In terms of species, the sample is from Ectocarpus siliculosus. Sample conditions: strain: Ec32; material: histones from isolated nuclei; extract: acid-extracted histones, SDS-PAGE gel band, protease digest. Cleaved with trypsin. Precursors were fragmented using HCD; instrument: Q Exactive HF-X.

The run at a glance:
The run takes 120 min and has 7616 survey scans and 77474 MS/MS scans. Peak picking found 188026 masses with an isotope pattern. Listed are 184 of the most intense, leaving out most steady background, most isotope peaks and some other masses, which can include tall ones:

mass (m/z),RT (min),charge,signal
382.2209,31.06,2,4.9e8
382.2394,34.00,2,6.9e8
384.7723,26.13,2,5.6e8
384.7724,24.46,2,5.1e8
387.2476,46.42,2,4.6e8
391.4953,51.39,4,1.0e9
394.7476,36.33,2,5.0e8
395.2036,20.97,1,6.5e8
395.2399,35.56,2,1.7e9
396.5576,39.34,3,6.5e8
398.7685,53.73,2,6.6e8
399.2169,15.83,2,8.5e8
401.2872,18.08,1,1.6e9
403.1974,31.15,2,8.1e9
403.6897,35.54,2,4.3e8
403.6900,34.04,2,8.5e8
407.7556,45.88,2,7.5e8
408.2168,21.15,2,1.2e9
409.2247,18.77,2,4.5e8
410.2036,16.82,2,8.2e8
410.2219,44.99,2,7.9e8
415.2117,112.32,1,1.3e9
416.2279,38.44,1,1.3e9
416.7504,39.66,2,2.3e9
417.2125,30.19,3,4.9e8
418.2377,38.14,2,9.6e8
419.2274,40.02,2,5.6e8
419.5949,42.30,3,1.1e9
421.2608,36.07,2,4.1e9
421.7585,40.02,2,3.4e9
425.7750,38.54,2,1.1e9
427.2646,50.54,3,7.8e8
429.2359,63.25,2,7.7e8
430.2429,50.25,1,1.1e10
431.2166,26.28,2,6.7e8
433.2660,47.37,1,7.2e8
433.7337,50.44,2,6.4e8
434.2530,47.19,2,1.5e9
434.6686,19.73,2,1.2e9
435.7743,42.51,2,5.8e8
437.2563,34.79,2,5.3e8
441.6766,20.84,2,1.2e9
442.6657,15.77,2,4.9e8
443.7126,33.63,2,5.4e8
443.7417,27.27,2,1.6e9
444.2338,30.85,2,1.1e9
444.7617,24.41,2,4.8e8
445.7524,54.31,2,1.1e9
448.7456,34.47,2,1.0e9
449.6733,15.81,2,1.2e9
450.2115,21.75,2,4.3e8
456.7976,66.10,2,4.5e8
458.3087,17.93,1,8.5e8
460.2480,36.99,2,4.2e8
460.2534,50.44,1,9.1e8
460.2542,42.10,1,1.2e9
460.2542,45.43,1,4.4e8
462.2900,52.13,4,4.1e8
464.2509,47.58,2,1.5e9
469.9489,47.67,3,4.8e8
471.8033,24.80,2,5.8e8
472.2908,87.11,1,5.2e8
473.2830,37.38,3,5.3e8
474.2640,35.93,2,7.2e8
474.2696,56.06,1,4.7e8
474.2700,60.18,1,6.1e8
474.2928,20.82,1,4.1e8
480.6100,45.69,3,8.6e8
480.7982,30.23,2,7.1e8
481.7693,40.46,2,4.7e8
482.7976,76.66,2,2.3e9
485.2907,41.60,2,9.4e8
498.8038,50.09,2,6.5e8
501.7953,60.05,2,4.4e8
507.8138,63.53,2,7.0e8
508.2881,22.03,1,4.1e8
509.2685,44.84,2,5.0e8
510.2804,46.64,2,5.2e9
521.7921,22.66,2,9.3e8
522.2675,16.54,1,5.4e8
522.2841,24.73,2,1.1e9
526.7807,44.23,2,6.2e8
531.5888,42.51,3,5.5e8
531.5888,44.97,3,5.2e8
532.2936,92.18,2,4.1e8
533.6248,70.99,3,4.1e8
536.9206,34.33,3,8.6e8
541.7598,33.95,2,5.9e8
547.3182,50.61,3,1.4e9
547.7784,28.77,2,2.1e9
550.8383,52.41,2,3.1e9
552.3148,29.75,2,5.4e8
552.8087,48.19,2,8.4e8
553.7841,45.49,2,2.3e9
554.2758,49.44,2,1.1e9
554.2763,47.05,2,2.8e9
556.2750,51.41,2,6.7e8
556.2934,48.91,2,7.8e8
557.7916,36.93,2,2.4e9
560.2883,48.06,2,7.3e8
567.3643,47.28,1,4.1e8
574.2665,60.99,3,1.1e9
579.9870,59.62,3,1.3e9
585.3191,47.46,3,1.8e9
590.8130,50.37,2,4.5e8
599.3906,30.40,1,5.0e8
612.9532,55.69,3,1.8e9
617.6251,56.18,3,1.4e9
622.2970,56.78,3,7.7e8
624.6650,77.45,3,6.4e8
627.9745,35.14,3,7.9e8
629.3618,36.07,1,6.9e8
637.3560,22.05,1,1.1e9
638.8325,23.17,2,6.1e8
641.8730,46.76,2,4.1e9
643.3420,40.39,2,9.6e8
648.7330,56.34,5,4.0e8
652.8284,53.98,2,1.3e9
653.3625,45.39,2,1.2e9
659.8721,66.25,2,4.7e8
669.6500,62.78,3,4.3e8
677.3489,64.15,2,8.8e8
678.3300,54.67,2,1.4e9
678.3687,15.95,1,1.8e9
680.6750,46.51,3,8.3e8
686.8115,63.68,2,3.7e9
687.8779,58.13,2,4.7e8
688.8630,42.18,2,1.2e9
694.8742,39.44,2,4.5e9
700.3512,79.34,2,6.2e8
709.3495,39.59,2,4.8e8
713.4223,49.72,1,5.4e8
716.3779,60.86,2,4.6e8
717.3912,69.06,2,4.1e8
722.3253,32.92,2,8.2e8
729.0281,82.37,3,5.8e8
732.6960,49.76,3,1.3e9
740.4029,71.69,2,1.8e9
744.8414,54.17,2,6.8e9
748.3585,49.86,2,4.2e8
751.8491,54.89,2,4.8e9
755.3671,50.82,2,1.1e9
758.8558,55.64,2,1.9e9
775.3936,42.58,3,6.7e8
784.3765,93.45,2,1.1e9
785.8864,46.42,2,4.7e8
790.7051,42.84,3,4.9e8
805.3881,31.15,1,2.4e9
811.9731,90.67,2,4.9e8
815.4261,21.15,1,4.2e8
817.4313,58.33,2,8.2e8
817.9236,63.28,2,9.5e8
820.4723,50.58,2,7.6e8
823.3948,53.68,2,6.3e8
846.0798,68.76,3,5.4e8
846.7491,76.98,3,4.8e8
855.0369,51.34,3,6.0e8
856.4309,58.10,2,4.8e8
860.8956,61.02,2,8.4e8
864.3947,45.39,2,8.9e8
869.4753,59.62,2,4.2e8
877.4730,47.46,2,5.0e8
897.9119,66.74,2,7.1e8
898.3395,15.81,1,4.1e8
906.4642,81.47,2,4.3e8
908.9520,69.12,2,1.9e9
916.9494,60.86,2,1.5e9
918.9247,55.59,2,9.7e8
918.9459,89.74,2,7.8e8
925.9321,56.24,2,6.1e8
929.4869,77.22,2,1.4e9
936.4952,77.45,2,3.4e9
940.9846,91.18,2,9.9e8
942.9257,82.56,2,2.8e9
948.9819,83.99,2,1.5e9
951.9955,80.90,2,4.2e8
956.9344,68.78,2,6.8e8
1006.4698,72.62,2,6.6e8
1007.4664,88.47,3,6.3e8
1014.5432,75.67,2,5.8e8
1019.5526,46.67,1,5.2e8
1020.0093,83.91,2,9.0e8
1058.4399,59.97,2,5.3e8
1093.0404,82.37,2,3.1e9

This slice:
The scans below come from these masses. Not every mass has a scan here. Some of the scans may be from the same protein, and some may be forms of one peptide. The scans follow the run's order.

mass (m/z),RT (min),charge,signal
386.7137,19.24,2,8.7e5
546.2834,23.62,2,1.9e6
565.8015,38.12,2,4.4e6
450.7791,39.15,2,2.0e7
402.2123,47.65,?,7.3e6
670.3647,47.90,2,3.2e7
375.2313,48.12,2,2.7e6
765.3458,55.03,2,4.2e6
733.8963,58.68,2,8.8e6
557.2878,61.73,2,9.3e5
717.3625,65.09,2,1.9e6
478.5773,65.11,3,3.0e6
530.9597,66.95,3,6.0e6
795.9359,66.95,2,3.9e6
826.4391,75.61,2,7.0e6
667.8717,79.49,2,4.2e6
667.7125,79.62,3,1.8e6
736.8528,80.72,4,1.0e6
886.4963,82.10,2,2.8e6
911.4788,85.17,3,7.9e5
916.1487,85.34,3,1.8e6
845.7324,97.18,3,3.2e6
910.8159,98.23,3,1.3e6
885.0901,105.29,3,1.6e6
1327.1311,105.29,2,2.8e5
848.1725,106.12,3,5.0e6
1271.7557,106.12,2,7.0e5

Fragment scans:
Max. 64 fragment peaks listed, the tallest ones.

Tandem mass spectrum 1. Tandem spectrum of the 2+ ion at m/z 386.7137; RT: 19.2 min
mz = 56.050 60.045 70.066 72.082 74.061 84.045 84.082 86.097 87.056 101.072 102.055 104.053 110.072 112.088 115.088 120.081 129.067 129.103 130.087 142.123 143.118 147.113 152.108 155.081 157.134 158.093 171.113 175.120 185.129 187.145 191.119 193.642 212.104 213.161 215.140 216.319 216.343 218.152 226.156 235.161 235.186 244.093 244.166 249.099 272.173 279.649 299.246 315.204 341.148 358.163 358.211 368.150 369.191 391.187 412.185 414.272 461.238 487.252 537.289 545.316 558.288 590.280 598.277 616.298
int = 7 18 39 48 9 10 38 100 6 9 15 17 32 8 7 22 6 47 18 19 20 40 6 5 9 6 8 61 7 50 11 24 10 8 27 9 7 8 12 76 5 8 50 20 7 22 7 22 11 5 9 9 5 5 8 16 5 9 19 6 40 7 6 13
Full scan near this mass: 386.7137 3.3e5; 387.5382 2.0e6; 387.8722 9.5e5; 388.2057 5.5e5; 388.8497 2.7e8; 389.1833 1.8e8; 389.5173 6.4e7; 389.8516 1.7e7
ID: ITPNEAK
Estimated probability: 80%
Other possibilities: n/a
Protein: 1-phosphatidylinositol 4-kinase (Esi_0086_0041, D7G7Z0), if the peptide is right
Matched peaks: [(70.066, "P immonium"), (74.061, "T immonium"), (84.045, "E-H2O immonium"), (84.082, "K-NH3 immonium"), (86.097, "L/I immonium"), (87.056, "N immonium"), (102.055, "E immonium"), (129.103, "y1-H2O"), (130.087, "y1-NH3"), (147.113, "y1"), (187.145, "a2"), (215.140, "b2"), (218.152, "y2"), (279.649, "y5++"), (341.148, "internal PNE"), (412.185, "internal PNEA"), (461.238, "y4"), (558.288, "y5")]

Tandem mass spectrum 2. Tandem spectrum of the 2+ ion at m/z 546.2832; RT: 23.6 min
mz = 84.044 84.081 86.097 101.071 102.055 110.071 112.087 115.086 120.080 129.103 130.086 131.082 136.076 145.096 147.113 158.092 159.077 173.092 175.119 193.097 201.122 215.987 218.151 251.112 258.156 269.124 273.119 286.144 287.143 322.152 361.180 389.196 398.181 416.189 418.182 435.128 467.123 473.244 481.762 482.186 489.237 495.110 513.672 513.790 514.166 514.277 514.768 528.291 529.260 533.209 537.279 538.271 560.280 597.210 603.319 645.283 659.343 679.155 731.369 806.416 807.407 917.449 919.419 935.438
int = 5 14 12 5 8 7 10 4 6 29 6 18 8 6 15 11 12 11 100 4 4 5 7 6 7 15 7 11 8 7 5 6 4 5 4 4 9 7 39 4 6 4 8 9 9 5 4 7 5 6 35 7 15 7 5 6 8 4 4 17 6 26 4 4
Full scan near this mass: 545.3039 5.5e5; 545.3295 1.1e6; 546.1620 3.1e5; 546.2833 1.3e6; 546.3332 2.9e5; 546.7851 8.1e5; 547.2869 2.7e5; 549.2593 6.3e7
ID: ERFVAQADR
Estimated probability: 99%
Other possibilities: n/a
Protein: Uncharacterized protein (Esi_0097_0002, D7G995)
Matched peaks: [(84.044, "E-H2O immonium"), (101.071, "Q immonium"), (102.055, "a1"), (112.087, "R-NH3 immonium"), (120.080, "F immonium"), (158.092, "y1-NH3"), (175.119, "y1"), (258.156, "a2"), (269.124, "b2-NH3"), (273.119, "y2-NH3"), (361.180, "y3"), (416.189, "b3-NH3"), (473.244, "y8-NH3++"), (481.762, "y8++"), (489.237, "y4"), (514.277, "b4-H2O"), (537.279, "prec-H2O++"), (560.280, "y5"), (603.319, "b5"), (659.343, "y6"), (731.369, "b6"), (806.416, "y7"), (917.449, "b8")]

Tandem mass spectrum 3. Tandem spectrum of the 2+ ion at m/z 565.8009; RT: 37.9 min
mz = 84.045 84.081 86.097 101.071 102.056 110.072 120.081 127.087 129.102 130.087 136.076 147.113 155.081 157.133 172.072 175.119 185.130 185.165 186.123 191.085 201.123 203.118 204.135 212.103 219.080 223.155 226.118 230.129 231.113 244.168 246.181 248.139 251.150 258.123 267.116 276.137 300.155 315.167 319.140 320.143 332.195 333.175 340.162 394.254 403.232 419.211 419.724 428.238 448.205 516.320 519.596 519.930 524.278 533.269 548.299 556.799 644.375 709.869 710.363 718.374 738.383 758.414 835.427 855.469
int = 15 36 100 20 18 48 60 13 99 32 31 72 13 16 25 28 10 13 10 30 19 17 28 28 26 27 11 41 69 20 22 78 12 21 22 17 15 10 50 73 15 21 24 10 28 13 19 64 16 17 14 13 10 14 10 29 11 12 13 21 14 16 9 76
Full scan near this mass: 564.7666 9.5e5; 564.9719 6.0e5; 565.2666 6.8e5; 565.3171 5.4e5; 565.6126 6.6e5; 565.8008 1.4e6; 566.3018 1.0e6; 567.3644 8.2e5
ID: QFPNQLAQGK
Estimated probability: 99%
Other possibilities: n/a
Protein: Uncharacterized protein (Esi_0097_0002, D7G995)
Matched peaks: [(84.045, "Q-NH3 immonium"), (84.081, "K-NH3 immonium"), (86.097, "L/I immonium"), (101.071, "a1"), (120.081, "F immonium"), (129.102, "y1-H2O"), (130.087, "y1-NH3"), (147.113, "y1"), (157.133, "internal LA-CO"), (185.130, "internal LA"), (186.123, "y2-H2O"), (204.135, "y2"), (212.103, "internal PN"), (248.139, "a2"), (258.123, "b2-H2O"), (276.137, "b2"), (315.167, "y3-NH3"), (332.195, "y3"), (340.162, "internal PNQ"), (403.232, "y4"), (419.724, "y8-NH3++"), (428.238, "y8++"), (516.320, "y5"), (556.799, "prec-H2O++"), (644.375, "y6"), (710.363, "b6-H2O"), (758.414, "y7"), (855.469, "y8")]

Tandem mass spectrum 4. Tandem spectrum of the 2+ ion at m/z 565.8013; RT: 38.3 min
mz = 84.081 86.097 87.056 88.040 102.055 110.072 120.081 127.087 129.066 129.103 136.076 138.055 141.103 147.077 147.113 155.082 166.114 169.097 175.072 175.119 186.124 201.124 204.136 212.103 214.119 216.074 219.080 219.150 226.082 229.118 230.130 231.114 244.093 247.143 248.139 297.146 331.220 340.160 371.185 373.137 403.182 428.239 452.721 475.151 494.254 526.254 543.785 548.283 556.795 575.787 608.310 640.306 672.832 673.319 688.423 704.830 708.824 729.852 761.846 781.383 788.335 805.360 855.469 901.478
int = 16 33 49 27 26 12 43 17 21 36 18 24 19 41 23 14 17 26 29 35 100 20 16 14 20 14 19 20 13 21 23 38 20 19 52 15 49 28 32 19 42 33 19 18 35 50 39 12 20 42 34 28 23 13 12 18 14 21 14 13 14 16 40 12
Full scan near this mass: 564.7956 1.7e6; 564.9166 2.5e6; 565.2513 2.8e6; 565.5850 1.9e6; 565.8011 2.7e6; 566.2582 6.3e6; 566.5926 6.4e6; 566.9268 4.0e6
The same precursor as scan 3 and at about the same time. Recurring here: scan 3's y1, y2, y8 and y8++.
ID: QFPNQLAQGK
Estimated probability: 90%
Other possibilities: n/a
Protein: Uncharacterized protein (Esi_0097_0002, D7G995)
Matched peaks: [(84.081, "K-NH3 immonium"), (86.097, "L/I immonium"), (87.056, "N immonium"), (120.081, "F immonium"), (129.103, "y1-H2O"), (147.113, "y1"), (186.124, "y2-H2O"), (204.136, "y2"), (248.139, "a2"), (428.239, "y8++"), (556.795, "prec-H2O++"), (855.469, "y8")]

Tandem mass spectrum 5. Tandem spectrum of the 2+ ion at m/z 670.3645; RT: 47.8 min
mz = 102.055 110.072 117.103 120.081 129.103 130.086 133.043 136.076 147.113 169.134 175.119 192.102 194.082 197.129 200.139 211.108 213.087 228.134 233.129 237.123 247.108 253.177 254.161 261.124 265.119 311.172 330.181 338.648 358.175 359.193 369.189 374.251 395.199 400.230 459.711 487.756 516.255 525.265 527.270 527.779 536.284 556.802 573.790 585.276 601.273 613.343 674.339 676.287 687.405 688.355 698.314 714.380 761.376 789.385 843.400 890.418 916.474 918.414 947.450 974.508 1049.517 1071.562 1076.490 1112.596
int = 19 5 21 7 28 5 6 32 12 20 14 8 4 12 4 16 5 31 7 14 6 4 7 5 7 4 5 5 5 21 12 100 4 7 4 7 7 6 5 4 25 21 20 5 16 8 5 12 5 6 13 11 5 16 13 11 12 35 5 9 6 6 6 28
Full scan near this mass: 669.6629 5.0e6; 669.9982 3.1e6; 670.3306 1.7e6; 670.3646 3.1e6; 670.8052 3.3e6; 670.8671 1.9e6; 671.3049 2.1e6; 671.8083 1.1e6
ID: VQPVNDALEQVK
Estimated probability: 90%
Other possibilities: n/a
Protein: Uncharacterized protein (Esi_0097_0002, D7G995)
Matched peaks: [(102.055, "E immonium"), (129.103, "y1-H2O"), (130.086, "y1-NH3"), (147.113, "y1"), (200.139, "a2"), (211.108, "b2-NH3"), (228.134, "b2"), (556.802, "y10++"), (687.405, "y6"), (916.474, "y8"), (1112.596, "y10")]
Looks chimeric with: YTEC[+57.0215]LDSLPDK (2+), giving b2 265.119, y3 359.193, y6 674.339, y8 947.450, y9 1076.490

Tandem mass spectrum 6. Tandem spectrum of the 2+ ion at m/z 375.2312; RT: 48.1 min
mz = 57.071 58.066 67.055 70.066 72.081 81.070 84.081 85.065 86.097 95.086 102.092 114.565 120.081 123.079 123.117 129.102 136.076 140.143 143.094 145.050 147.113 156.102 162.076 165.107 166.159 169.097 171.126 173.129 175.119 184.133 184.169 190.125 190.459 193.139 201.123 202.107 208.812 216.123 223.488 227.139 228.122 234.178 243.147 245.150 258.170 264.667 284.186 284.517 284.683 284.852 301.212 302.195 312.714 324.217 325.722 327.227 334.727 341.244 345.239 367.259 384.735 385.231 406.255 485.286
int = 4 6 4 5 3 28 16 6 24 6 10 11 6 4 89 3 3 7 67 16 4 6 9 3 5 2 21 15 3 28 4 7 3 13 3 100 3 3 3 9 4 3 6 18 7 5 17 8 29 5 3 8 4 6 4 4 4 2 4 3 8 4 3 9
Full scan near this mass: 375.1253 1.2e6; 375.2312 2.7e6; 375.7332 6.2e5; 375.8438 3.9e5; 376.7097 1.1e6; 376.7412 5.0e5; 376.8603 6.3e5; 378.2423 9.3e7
ID: unassigned

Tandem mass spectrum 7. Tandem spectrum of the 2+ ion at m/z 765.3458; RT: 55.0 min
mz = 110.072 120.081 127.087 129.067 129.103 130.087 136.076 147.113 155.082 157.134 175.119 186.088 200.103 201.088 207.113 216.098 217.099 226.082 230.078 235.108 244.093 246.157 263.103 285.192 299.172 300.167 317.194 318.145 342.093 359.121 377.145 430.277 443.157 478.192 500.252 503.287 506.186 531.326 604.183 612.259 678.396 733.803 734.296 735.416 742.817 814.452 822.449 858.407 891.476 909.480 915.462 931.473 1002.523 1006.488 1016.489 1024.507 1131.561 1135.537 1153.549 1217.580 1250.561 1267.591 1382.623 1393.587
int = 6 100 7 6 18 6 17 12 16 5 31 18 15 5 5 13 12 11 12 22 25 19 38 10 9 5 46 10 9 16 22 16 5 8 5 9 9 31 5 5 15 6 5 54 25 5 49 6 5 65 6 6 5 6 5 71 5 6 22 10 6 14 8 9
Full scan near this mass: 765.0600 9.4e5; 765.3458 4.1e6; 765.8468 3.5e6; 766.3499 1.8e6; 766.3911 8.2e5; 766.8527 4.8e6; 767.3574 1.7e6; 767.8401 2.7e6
ID: FDNEDSSGFTIAAR
Estimated probability: 99%
Other possibilities: n/a
Protein: Uncharacterized protein (Esi_0097_0002, D7G995)
Matched peaks: [(120.081, "F immonium"), (175.119, "y1"), (216.098, "internal NE-CO"), (226.082, "internal NE-H2O"), (230.078, "internal DN"), (235.108, "a2"), (244.093, "internal NE"), (246.157, "y2"), (263.103, "b2"), (300.167, "y3-NH3"), (317.194, "y3"), (359.121, "internal DNE"), (377.145, "b3"), (430.277, "y4"), (478.192, "a4"), (506.186, "b4"), (531.326, "y5"), (678.396, "y6"), (735.416, "y7"), (822.449, "y8"), (891.476, "y9-H2O"), (909.480, "y9"), (1006.488, "y10-H2O"), (1024.507, "y10"), (1135.537, "y11-H2O"), (1153.549, "y11"), (1250.561, "y12-NH3"), (1267.591, "y12"), (1382.623, "y13")]

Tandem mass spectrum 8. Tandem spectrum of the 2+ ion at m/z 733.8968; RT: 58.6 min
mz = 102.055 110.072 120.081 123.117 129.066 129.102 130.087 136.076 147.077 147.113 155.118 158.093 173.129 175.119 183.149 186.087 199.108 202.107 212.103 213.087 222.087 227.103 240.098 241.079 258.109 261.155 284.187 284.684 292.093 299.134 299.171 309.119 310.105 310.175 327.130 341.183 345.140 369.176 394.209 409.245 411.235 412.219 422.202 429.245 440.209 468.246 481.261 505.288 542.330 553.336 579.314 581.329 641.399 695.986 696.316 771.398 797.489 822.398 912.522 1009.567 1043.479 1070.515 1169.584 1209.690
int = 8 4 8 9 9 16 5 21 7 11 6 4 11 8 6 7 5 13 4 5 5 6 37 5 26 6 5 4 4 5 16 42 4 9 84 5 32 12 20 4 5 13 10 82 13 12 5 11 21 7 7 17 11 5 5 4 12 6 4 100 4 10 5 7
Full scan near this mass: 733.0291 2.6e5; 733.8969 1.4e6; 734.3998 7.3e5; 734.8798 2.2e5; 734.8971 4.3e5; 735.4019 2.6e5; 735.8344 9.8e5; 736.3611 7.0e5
ID: EQSIPDGVVLPAGGK
Estimated probability: 99%
Other possibilities: n/a
Protein: Uncharacterized protein (Esi_0097_0002, D7G995)
Matched peaks: [(102.055, "a1"), (129.066, "internal AG"), (129.102, "y1-H2O"), (130.087, "y1-NH3"), (147.113, "y1"), (186.087, "internal AGG"), (213.087, "internal PD"), (240.098, "b2-H2O"), (241.079, "b2-NH3"), (258.109, "b2"), (261.155, "y3"), (327.130, "b3-H2O"), (345.140, "b3"), (369.176, "internal PDGV"), (412.219, "y5-NH3"), (429.245, "y5"), (440.209, "b4-H2O"), (468.246, "internal PDGVV"), (505.288, "y11++"), (542.330, "y6"), (581.329, "internal PDGVVL"), (641.399, "y7"), (797.489, "y9"), (912.522, "y10"), (1009.567, "y11"), (1209.690, "y13")]

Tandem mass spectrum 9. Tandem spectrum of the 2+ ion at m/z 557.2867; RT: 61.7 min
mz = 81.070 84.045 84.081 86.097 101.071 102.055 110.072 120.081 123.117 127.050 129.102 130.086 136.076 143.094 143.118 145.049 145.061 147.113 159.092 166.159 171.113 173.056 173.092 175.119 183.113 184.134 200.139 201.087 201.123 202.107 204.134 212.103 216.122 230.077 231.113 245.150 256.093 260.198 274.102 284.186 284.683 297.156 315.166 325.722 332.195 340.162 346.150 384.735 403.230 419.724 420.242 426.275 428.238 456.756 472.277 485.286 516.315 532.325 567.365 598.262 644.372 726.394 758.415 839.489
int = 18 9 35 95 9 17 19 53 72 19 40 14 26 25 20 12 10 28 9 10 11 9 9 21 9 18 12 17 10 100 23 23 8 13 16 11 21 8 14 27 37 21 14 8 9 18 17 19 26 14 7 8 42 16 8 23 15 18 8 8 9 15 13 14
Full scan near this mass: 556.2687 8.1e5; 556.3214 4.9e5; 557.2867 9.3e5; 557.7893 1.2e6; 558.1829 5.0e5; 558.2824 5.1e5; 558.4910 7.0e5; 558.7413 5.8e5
Compared with scan 3, the neutral mass is about 17.03 Da lighter. The peaks in common include scan 3's y1, y2, y3, y4, y5, y6, y7 and y8++.
ID: [-17.0265]-QFPNQLAQGK
Estimated probability: 99%
Other possibilities: n/a
Protein: Uncharacterized protein (Esi_0097_0002, D7G995)
Matched peaks: [(84.045, "a1"), (84.081, "K-NH3 immonium"), (86.097, "L/I immonium"), (101.071, "Q immonium"), (120.081, "F immonium"), (129.102, "y1-H2O"), (130.086, "y1-NH3"), (147.113, "y1"), (204.134, "y2"), (231.113, "a2"), (315.166, "y3-NH3"), (332.195, "y3"), (340.162, "internal PNQ"), (403.230, "y4"), (419.724, "y8-NH3++"), (428.238, "y8++"), (516.315, "y5"), (598.262, "b5"), (644.372, "y6"), (758.415, "y7")]

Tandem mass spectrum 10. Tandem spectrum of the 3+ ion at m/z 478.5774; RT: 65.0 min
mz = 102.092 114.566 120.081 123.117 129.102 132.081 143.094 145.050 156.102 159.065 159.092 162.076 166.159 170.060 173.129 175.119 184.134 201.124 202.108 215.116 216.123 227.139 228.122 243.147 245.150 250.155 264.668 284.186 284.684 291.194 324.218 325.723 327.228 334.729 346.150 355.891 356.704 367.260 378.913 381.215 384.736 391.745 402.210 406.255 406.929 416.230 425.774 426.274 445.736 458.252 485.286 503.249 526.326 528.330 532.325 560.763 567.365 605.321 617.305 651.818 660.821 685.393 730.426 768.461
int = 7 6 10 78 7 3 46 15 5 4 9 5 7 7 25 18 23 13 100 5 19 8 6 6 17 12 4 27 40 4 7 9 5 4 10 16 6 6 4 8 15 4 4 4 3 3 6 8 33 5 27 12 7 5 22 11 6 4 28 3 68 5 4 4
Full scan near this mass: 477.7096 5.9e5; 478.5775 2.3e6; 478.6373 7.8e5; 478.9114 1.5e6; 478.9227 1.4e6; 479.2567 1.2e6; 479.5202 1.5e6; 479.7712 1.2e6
ID: LSLDDERFPWR
Estimated probability: 99%
Other possibilities: n/a
Protein: Uncharacterized protein (Esi_0097_0002, D7G995)
Matched peaks: [(120.081, "F immonium"), (159.092, "W immonium"), (173.129, "a2"), (175.119, "y1"), (201.124, "b2"), (381.215, "y5++"), (445.736, "y6++"), (458.252, "y3"), (503.249, "y7++"), (560.763, "y8++"), (605.321, "y4"), (617.305, "y9++"), (651.818, "y10-H2O++"), (660.821, "y10++")]

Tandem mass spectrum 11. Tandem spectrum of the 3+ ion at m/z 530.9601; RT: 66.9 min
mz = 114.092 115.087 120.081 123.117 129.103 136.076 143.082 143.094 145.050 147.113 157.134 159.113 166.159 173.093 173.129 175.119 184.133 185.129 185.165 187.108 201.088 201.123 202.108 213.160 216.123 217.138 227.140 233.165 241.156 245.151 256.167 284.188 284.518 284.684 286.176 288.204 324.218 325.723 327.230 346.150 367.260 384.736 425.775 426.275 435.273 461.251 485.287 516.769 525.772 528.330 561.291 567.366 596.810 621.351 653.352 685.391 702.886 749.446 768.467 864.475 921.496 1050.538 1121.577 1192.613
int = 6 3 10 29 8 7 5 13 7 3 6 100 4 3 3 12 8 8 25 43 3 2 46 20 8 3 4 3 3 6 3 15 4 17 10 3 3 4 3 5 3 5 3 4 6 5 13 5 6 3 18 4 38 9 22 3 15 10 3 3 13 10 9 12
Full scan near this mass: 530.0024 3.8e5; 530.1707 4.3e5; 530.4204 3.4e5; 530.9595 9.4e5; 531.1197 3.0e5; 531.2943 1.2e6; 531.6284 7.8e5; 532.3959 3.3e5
ID: SVVLAAEGDKWFLR
Estimated probability: 99%
Other possibilities: n/a
Protein: Uncharacterized protein (Esi_0097_0002, D7G995)
Matched peaks: [(115.087, "internal AA-CO"), (120.081, "F immonium"), (143.082, "internal AA"), (157.134, "internal LA-CO"), (159.113, "a2"), (173.093, "internal AE-CO"), (175.119, "y1"), (185.129, "internal LA"), (185.165, "internal VL-CO"), (187.108, "b2"), (201.088, "internal AE"), (213.160, "internal VL"), (256.167, "internal LAA"), (286.176, "b3"), (288.204, "y2"), (435.273, "y3"), (461.251, "y7++"), (516.769, "y8-H2O++"), (525.772, "y8++"), (561.291, "y9++"), (596.810, "y10++"), (621.351, "y4"), (653.352, "y11++"), (702.886, "y12++"), (749.446, "y5"), (864.475, "y6"), (921.496, "y7"), (1050.538, "y8"), (1121.577, "y9"), (1192.613, "y10")]

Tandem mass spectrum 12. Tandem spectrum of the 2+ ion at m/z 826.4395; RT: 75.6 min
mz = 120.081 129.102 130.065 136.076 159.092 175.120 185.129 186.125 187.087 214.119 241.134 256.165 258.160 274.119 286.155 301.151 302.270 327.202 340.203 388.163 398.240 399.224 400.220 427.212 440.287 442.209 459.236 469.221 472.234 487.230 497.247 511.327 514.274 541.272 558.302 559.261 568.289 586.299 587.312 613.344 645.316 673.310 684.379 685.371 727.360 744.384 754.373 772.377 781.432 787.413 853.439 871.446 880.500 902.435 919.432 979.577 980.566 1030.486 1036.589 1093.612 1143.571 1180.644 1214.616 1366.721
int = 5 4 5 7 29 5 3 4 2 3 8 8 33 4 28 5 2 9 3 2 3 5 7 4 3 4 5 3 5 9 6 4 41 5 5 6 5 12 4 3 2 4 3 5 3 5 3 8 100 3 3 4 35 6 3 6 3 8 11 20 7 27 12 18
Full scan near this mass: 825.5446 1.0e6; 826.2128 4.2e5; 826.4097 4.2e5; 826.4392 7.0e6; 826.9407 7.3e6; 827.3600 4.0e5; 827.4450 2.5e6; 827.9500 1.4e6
ID: WVWSGGVVPAVPGNAR
Estimated probability: 99%
Other possibilities: n/a
Protein: Uncharacterized protein (Esi_0097_0002, D7G995)
Matched peaks: [(159.092, "W immonium"), (175.120, "y1"), (214.119, "internal GGV"), (256.165, "internal GVV"), (258.160, "a2"), (274.119, "internal WS"), (286.155, "b2"), (301.151, "internal SGGV"), (388.163, "internal WSGG"), (472.234, "b3"), (497.247, "y5-NH3"), (514.274, "y5"), (559.261, "b4"), (613.344, "y6"), (645.316, "a6"), (673.310, "b6"), (684.379, "y7"), (744.384, "a7"), (754.373, "b7-H2O"), (772.377, "b7"), (781.432, "y8"), (853.439, "b8-H2O"), (871.446, "b8"), (880.500, "y9"), (979.577, "y10"), (1036.589, "y11"), (1093.612, "y12"), (1180.644, "y13"), (1366.721, "y14")]

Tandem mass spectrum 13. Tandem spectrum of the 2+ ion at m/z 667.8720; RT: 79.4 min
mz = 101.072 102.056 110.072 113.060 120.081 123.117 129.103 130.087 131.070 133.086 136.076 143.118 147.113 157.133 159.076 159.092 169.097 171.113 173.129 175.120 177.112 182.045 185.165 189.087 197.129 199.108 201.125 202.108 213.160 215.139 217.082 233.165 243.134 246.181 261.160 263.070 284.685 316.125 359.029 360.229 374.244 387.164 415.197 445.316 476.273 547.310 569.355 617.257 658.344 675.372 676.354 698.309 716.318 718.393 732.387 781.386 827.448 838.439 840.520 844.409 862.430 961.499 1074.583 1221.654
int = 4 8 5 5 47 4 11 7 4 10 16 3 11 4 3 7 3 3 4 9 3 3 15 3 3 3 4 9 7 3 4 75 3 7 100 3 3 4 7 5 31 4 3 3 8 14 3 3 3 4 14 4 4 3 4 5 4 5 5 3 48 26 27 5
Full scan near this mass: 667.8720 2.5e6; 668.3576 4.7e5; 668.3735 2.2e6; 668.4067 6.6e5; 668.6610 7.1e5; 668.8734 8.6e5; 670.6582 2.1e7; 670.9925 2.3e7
ID: IFLVWEATEVK
Estimated probability: 99%
Other possibilities: n/a
Protein: Uncharacterized protein (Esi_0097_0002, D7G995)
Matched peaks: [(102.056, "E immonium"), (120.081, "F immonium"), (129.103, "y1-H2O"), (130.087, "y1-NH3"), (147.113, "y1"), (159.092, "W immonium"), (185.165, "internal LV-CO"), (213.160, "internal LV"), (233.165, "a2"), (246.181, "y2"), (261.160, "b2"), (360.229, "internal FLV"), (374.244, "b3"), (387.164, "internal WEA"), (415.197, "internal VWE"), (476.273, "y4"), (547.310, "y5"), (658.344, "y6-H2O"), (676.354, "y6"), (862.430, "y7"), (961.499, "y8"), (1074.583, "y9"), (1221.654, "y10")]

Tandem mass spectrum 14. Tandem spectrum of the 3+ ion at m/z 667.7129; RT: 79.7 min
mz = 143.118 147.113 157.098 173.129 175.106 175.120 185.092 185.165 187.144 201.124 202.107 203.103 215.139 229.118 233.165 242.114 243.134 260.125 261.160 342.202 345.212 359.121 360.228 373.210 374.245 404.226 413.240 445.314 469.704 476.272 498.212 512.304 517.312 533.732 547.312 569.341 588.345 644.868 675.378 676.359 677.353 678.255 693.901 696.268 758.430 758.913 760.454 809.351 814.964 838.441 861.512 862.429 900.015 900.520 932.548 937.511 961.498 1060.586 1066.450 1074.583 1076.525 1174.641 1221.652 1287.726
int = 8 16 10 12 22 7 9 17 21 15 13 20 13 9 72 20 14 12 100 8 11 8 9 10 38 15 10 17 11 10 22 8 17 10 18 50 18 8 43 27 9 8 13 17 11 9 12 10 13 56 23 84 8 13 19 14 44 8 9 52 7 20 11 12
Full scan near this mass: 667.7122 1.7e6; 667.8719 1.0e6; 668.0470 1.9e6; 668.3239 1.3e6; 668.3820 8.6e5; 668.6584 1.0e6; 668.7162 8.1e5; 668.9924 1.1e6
ID: TTGLIEVLNQATSLDGLKK
Estimated probability: 99%
Other possibilities: n/a
Protein: 1-phosphatidylinositol 4-kinase (Esi_0086_0041, D7G7Z0)
Matched peaks: [(147.113, "y1"), (175.106, "a2"), (185.092, "b2-H2O"), (203.103, "b2"), (242.114, "b3-H2O"), (260.125, "b3"), (342.202, "internal IEV"), (345.212, "a4"), (373.210, "b4"), (413.240, "internal GLIE"), (445.314, "y4"), (693.901, "y13++"), (758.430, "y14++"), (760.454, "y7"), (814.964, "y15++"), (861.512, "y8"), (900.015, "y17++"), (900.520, "y17++ isotope"), (932.548, "y9"), (1174.641, "y11"), (1287.726, "y12")]
Looks chimeric with: M[+15.9949]TM[+15.9949]QTALEGAVYSALSAAR (3+), giving y1 175.120, y4 404.226, y5 517.312, y6 588.345, y7 675.378, b6 696.268, b7 809.351, y8 838.441, y9 937.511, b10 1066.450

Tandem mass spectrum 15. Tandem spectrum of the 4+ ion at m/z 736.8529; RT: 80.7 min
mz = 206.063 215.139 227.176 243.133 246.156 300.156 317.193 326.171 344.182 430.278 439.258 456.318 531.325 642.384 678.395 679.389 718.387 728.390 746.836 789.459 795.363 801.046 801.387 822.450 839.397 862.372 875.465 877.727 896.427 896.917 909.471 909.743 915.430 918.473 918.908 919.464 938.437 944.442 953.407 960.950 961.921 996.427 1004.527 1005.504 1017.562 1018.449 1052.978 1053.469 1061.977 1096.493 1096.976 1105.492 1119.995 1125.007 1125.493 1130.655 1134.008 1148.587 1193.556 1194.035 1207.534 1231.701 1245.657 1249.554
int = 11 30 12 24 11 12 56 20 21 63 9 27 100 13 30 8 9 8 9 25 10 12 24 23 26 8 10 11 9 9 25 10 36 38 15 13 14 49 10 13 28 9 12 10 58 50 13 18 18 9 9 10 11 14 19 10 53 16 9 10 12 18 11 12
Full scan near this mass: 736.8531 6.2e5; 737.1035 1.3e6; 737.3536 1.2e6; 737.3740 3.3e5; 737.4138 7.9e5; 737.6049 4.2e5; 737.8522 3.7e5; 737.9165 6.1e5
Against scan 7, the neutral mass is about 1414.71 Da heavier. The peaks in common include that scan's y2, y3, y4, y5, y6, y8 and y9.
ID: LSLDDERFPWRFDNEDSSGFTIAAR
Estimated probability: 99%
Other possibilities: n/a
Protein: Uncharacterized protein (Esi_0097_0002, D7G995)
Matched peaks: [(215.139, "internal TI"), (246.156, "y2"), (317.193, "y3"), (430.278, "y4"), (531.325, "y5"), (678.395, "y6"), (718.387, "y7-NH3"), (801.046, "y20+++"), (801.387, "y20+++ isotope"), (822.450, "y8"), (839.397, "b13++"), (877.727, "y22+++"), (896.427, "b14++"), (909.471, "y9"), (915.430, "y23+++"), (944.442, "y24+++"), (960.950, "b15++"), (1018.449, "b16++"), (1052.978, "b17-H2O++"), (1053.469, "b17-NH3++"), (1061.977, "b17++"), (1096.493, "b18-H2O++"), (1096.976, "b18-NH3++"), (1105.492, "b18++"), (1125.007, "b19-H2O++"), (1125.493, "b19-NH3++"), (1134.008, "b19++"), (1207.534, "b20++"), (1249.554, "b21-NH3++")]
Looks chimeric with: LETIVEFADPIVK (2+), giving b2 243.133, b3 344.182, y4 456.318, y6 642.384, y9 1017.562, y11 1231.701

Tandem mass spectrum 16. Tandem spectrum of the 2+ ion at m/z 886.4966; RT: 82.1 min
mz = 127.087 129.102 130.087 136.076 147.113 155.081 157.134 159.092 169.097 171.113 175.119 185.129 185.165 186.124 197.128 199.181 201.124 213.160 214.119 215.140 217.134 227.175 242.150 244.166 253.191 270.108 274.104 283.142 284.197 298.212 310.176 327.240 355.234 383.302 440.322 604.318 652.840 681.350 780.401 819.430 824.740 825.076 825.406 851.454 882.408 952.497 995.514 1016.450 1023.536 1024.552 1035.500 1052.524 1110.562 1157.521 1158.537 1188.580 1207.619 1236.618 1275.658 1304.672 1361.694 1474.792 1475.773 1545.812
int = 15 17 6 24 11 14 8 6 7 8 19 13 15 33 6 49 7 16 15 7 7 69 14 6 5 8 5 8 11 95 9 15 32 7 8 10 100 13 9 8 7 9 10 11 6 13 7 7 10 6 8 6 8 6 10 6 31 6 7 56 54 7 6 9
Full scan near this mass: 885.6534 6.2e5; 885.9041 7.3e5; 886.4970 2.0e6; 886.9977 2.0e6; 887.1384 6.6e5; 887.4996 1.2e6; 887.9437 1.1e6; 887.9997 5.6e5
ID: IIALGPPSATGLEELYK
Estimated probability: 99%
Other possibilities: n/a
Protein: 1-phosphatidylinositol 4-kinase (Esi_0086_0041, D7G7Z0)
Matched peaks: [(127.087, "internal GP-CO"), (129.102, "y1-H2O"), (130.087, "y1-NH3"), (136.076, "Y immonium"), (147.113, "y1"), (155.081, "internal GP"), (157.134, "internal IA-CO"), (171.113, "internal LG"), (185.129, "internal IA"), (199.181, "a2"), (227.175, "b2"), (242.150, "internal ALG"), (298.212, "b3"), (310.176, "y2"), (355.234, "internal IALG"), (604.318, "y11++"), (652.840, "y12++"), (681.350, "y5"), (851.454, "y7"), (952.497, "y8"), (1023.536, "y9"), (1110.562, "y10"), (1207.619, "y11"), (1304.672, "y12"), (1361.694, "y13"), (1545.812, "y15")]

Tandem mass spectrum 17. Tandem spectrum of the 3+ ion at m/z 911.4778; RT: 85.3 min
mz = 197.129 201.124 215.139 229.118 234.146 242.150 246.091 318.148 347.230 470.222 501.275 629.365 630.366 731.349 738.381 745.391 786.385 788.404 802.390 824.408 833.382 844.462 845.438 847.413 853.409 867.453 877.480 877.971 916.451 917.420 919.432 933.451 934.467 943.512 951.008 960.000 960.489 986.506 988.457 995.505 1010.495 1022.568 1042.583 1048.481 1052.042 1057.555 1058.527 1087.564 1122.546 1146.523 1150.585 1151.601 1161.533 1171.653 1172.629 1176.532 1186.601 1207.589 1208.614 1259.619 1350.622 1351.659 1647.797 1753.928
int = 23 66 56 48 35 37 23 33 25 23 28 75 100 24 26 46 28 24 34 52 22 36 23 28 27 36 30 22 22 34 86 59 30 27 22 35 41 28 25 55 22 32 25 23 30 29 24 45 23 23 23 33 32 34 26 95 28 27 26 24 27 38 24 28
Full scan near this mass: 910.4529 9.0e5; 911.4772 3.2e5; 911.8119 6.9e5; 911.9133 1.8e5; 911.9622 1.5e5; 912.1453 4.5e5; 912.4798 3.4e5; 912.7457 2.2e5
ID: LGM[+15.9949]LQALASLAPVFKPGC[+57.0215]SDLSGEVR
Estimated probability: 90%
Other possibilities: TLFADAAAAFPDEKIEVVVNNAGITR (5%)
Protein: Uncharacterized protein (Esi_0097_0002, D7G995)
Matched peaks (top candidate): [(318.148, "b3"), (824.408, "y15++"), (960.000, "y18++"), (986.506, "y19-H2O++"), (995.505, "y19++"), (1052.042, "y20++"), (1087.564, "y21++"), (1151.601, "y22++"), (1176.532, "y11"), (1647.797, "y15")]

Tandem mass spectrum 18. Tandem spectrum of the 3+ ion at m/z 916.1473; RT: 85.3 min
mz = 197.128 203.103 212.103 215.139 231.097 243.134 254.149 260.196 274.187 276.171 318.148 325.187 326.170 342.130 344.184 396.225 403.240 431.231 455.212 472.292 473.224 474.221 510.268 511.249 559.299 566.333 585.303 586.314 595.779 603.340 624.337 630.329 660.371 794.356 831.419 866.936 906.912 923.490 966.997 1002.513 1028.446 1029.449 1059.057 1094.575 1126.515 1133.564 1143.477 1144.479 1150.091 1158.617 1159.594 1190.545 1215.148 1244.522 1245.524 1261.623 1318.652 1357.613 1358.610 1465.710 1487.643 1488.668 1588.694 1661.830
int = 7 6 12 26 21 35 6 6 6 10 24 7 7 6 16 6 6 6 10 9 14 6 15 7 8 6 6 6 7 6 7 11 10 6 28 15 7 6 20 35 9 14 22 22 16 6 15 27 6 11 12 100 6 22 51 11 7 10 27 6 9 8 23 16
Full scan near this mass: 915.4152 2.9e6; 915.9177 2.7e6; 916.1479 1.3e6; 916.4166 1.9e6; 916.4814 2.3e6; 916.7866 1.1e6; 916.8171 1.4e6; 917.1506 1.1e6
Compared with scan 17, this peptide measures about 14.01 Da heavier. Shared peaks include that scan's b3. Moved by the same mass, divided by the ion's charge: that scan's y11 to 1190.545, y15 to 1661.830, y15++ to 831.419, y18++ to 966.997, y19++ to 1002.513.
ID: LGM[+15.9949]LQALASLAPVFKPGC[+71.0371]SDLSGEVR
Estimated probability: 70%
Other possibilities: n/a
Protein: Uncharacterized protein (Esi_0097_0002, D7G995), if the peptide is right
Matched peaks: [(197.128, "internal PV"), (254.149, "b3-CH4SO"), (274.187, "y2"), (276.171, "internal FK"), (318.148, "b3"), (403.240, "a4"), (431.231, "b4"), (472.292, "internal PVFK"), (566.333, "b6-CH4SO"), (595.779, "y11++"), (630.329, "b6"), (660.371, "y6"), (831.419, "y15++"), (866.936, "y16++"), (966.997, "y18++"), (1002.513, "y19++"), (1059.057, "y20++"), (1094.575, "y21++"), (1150.091, "y22-NH3++"), (1190.545, "y11"), (1215.148, "y23++"), (1318.652, "y12"), (1465.710, "y13"), (1661.830, "y15")]

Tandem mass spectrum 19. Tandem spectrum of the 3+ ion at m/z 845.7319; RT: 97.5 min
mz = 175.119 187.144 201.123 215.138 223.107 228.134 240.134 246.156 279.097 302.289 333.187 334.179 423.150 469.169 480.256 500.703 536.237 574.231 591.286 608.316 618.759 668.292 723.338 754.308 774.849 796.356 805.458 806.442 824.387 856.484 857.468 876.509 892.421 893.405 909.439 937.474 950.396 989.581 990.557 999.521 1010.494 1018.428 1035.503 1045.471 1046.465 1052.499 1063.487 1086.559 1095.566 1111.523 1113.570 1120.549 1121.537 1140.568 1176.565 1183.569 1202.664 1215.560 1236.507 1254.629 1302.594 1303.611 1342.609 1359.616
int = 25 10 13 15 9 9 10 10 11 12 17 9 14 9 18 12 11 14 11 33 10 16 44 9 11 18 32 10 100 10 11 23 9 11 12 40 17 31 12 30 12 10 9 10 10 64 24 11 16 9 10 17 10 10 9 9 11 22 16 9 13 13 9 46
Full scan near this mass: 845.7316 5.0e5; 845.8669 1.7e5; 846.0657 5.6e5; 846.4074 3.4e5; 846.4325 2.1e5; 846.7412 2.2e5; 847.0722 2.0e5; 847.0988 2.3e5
ID: unknown

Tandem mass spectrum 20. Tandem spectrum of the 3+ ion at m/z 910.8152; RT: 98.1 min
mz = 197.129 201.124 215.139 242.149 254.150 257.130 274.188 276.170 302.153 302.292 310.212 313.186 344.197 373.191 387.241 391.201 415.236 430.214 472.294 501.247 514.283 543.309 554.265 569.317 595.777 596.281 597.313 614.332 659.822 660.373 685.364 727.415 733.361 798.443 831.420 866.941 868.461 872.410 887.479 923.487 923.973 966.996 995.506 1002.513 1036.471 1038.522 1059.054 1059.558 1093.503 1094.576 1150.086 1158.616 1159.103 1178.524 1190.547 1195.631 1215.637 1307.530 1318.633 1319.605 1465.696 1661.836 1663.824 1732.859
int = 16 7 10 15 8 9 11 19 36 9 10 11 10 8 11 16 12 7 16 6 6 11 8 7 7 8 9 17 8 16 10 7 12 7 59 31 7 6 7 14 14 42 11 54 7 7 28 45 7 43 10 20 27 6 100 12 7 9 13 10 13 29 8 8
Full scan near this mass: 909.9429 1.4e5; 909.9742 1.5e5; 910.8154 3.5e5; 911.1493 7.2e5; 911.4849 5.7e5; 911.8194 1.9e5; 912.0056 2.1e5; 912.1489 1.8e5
ID: LGMLQALASLAPVFKPGC[+71.0371]SDLSGEVR
Estimated probability: 70%
Other possibilities: n/a
Protein: Uncharacterized protein (Esi_0097_0002, D7G995), if the peptide is right
Matched peaks: [(197.129, "internal PV"), (201.124, "internal SL"), (242.149, "internal LQ"), (274.188, "y2"), (276.170, "internal FK"), (302.153, "b3"), (313.186, "internal LQA"), (344.197, "internal PVF"), (373.191, "internal MLQ"), (387.241, "a4"), (415.236, "b4"), (430.214, "internal GMLQ"), (472.294, "internal PVFK"), (595.777, "y11++"), (596.281, "y11++ isotope"), (597.313, "b6-NH3"), (614.332, "b6"), (659.822, "y12++"), (660.373, "y6"), (727.415, "b7"), (733.361, "y13++"), (798.443, "b8"), (831.420, "y15++"), (866.941, "y16++"), (868.461, "b9-NH3"), (923.487, "y17++"), (966.996, "y18++"), (1002.513, "y19++"), (1036.471, "y9"), (1059.054, "y20++"), (1059.558, "y20++ isotope"), (1093.503, "y10"), (1094.576, "y21++"), (1150.086, "y22-NH3++"), (1158.616, "y22++"), (1190.547, "y11"), (1318.633, "y12"), (1465.696, "y13"), (1661.836, "y15"), (1732.859, "y16")]

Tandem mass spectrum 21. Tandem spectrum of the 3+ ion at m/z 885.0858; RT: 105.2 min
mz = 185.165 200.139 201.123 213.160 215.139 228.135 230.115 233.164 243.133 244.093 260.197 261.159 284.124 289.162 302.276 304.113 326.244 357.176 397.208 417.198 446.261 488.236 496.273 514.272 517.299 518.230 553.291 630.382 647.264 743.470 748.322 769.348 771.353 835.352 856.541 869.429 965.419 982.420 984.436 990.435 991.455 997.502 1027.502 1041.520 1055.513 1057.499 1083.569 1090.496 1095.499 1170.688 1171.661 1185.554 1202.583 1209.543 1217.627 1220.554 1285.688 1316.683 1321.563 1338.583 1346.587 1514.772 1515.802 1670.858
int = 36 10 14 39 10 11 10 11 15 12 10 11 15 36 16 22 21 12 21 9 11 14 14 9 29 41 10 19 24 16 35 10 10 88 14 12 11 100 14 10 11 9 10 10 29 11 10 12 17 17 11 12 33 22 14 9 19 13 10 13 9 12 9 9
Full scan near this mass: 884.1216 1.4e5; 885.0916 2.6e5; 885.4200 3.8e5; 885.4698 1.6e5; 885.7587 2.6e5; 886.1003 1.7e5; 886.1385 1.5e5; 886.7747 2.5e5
ID: VILAGQGDDWFLENLFSTEGGDNR
Estimated probability: 99%
Other possibilities: n/a
Protein: Uncharacterized protein (Esi_0097_0002, D7G995)
Matched peaks: [(185.165, "a2"), (200.139, "internal NL-CO"), (213.160, "b2"), (215.139, "internal LE-CO"), (228.135, "internal NL"), (233.164, "internal FL-CO"), (243.133, "internal LE"), (244.093, "internal EN"), (261.159, "internal FL"), (289.162, "y2"), (326.244, "b3"), (357.176, "internal LEN"), (518.230, "y5"), (647.264, "y6"), (748.322, "y7"), (835.352, "y8"), (869.429, "b9"), (982.420, "y9"), (1055.513, "b10"), (1095.499, "y10"), (1185.554, "b11-NH3"), (1202.583, "b11"), (1209.543, "y11"), (1321.563, "y12-NH3"), (1338.583, "y12")]
Looks chimeric with: TSDIAPGELVGVTQDGQELLIAADLK (3+), giving y2 260.197, b3 304.113, b4 417.198, y4 446.261, b5 488.236, y5 517.299, y6 630.382, b8 771.353, y12 1285.688

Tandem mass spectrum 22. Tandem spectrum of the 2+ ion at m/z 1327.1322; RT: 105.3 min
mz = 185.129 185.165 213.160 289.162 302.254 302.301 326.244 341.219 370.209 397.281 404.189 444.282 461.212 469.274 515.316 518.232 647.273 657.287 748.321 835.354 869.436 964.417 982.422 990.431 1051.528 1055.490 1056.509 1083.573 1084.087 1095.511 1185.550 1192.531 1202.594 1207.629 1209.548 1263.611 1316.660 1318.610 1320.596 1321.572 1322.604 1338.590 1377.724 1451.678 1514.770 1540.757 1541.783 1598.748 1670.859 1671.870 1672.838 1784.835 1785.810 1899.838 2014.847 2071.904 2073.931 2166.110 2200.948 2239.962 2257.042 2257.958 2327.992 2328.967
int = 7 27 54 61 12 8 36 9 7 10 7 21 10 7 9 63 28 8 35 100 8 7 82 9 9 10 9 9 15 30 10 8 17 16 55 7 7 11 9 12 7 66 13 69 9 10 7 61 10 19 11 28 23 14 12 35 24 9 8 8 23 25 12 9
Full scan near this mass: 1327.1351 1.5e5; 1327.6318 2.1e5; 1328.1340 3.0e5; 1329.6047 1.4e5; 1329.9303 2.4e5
The same neutral mass as scan 21, in a different charge state and at about the same time. The peaks in common include scan 21's y5, y6, y7, y8, y9, y10, y11 and y12.
ID: VILAGQGDDWFLENLFSTEGGDNR
Estimated probability: 99%
Other possibilities: n/a
Protein: Uncharacterized protein (Esi_0097_0002, D7G995)
Matched peaks: [(185.129, "internal LA"), (185.165, "a2"), (213.160, "b2"), (289.162, "y2"), (326.244, "b3"), (370.209, "internal LAGQ"), (397.281, "b4"), (404.189, "y3"), (461.212, "y4"), (518.232, "y5"), (647.273, "y6"), (748.321, "y7"), (835.354, "y8"), (869.436, "b9"), (964.417, "y9-H2O"), (982.422, "y9"), (1095.511, "y10"), (1185.550, "b11-NH3"), (1192.531, "y11-NH3"), (1202.594, "b11"), (1209.548, "y11"), (1318.610, "prec-NH3++"), (1320.596, "y12-H2O"), (1321.572, "y12-NH3"), (1338.590, "y12"), (1451.678, "y13"), (1540.757, "b14-H2O"), (1598.748, "y14"), (1784.835, "y15"), (1899.838, "y16"), (2071.904, "y18"), (2239.962, "y20-NH3"), (2327.992, "y21")]

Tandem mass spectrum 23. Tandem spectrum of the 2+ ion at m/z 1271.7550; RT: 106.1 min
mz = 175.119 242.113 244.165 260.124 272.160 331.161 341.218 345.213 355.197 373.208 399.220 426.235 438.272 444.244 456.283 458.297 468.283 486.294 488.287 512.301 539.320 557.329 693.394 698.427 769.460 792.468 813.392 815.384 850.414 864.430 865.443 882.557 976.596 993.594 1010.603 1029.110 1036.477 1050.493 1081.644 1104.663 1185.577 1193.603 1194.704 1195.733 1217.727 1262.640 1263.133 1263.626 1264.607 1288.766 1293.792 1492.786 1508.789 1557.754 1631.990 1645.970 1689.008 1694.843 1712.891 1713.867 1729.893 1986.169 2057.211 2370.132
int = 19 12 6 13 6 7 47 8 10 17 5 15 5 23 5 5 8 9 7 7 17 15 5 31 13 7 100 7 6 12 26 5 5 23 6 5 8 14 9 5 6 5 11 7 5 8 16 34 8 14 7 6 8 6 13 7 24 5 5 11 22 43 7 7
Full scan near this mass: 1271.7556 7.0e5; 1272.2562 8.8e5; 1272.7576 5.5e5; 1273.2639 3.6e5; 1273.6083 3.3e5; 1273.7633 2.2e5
ID: TSAILAPSLGPLQVLAQLAPIFPPK
Estimated probability: 99%
Other possibilities: n/a
Protein: Uncharacterized protein (Esi_0097_0002, D7G995)
Matched peaks: [(242.113, "b3-H2O"), (244.165, "y2"), (260.124, "b3"), (272.160, "internal SAI"), (341.218, "y3"), (345.213, "a4"), (355.197, "b4-H2O"), (373.208, "b4"), (438.272, "internal PLQV"), (458.297, "a5"), (468.283, "b5-H2O"), (486.294, "b5"), (488.287, "y4"), (539.320, "b6-H2O"), (557.329, "b6"), (698.427, "y6"), (769.460, "y7"), (993.594, "y19++"), (1010.603, "y9"), (1029.110, "y20++"), (1081.644, "y10"), (1293.792, "y12"), (1631.990, "y15"), (1689.008, "y16"), (1986.169, "y19"), (2057.211, "y20")]

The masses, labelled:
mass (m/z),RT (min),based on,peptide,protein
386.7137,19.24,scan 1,ITPNEAK (uncertain),"1-phosphatidylinositol 4-kinase (D7G7Z0), if the peptide is right"
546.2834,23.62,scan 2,ERFVAQADR,Uncharacterized protein (D7G995)
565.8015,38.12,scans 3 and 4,QFPNQLAQGK,Uncharacterized protein (D7G995)
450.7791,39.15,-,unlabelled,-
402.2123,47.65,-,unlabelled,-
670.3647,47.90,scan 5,VQPVNDALEQVK,Uncharacterized protein (D7G995)
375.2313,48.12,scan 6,unlabelled,-
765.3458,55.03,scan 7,FDNEDSSGFTIAAR,Uncharacterized protein (D7G995)
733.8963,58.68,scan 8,EQSIPDGVVLPAGGK,Uncharacterized protein (D7G995)
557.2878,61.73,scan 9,[-17.0265]-QFPNQLAQGK,Uncharacterized protein (D7G995)
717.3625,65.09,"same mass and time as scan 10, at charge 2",LSLDDERFPWR,Uncharacterized protein (D7G995)
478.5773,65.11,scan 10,LSLDDERFPWR,Uncharacterized protein (D7G995)
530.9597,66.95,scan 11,SVVLAAEGDKWFLR,Uncharacterized protein (D7G995)
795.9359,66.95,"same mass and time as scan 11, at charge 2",SVVLAAEGDKWFLR,Uncharacterized protein (D7G995)
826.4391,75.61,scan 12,WVWSGGVVPAVPGNAR,Uncharacterized protein (D7G995)
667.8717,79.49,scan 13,IFLVWEATEVK,Uncharacterized protein (D7G995)
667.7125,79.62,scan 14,TTGLIEVLNQATSLDGLKK,1-phosphatidylinositol 4-kinase (D7G7Z0)
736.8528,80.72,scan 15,LSLDDERFPWRFDNEDSSGFTIAAR,Uncharacterized protein (D7G995)
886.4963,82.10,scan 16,IIALGPPSATGLEELYK,1-phosphatidylinositol 4-kinase (D7G7Z0)
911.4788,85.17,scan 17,LGM[+15.9949]LQALASLAPVFKPGC[+57.0215]SDLSGEVR,Uncharacterized protein (D7G995)
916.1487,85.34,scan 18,LGM[+15.9949]LQALASLAPVFKPGC[+71.0371]SDLSGEVR (uncertain),"Uncharacterized protein (D7G995), if the peptide is right"
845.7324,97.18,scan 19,unlabelled,-
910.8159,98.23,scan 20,LGMLQALASLAPVFKPGC[+71.0371]SDLSGEVR (uncertain),"Uncharacterized protein (D7G995), if the peptide is right"
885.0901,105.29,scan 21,VILAGQGDDWFLENLFSTEGGDNR,Uncharacterized protein (D7G995)
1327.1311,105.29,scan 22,VILAGQGDDWFLENLFSTEGGDNR,Uncharacterized protein (D7G995)
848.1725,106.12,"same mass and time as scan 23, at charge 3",TSAILAPSLGPLQVLAQLAPIFPPK,Uncharacterized protein (D7G995)
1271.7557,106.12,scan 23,TSAILAPSLGPLQVLAQLAPIFPPK,Uncharacterized protein (D7G995)

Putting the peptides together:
- Scans 2, 3, 4, 5, 7, 8, 9, 10, 11, 12, 13, 15, 17, 21, 22 and 23: 13 peptides of Uncharacterized protein (Esi_0097_0002, D7G995). These scans cover residues 12-21, 25-48, 55-147, 153-164, 177-199 and 212-236 of its 382 residues. Scans 18 and 20 may belong here too.
- Scans 14 and 16: 2 peptides of 1-phosphatidylinositol 4-kinase (Esi_0086_0041, D7G7Z0). These scans cover residues 211-227 and 1017-1035 of its 1233 residues. Scan 1 may belong here too.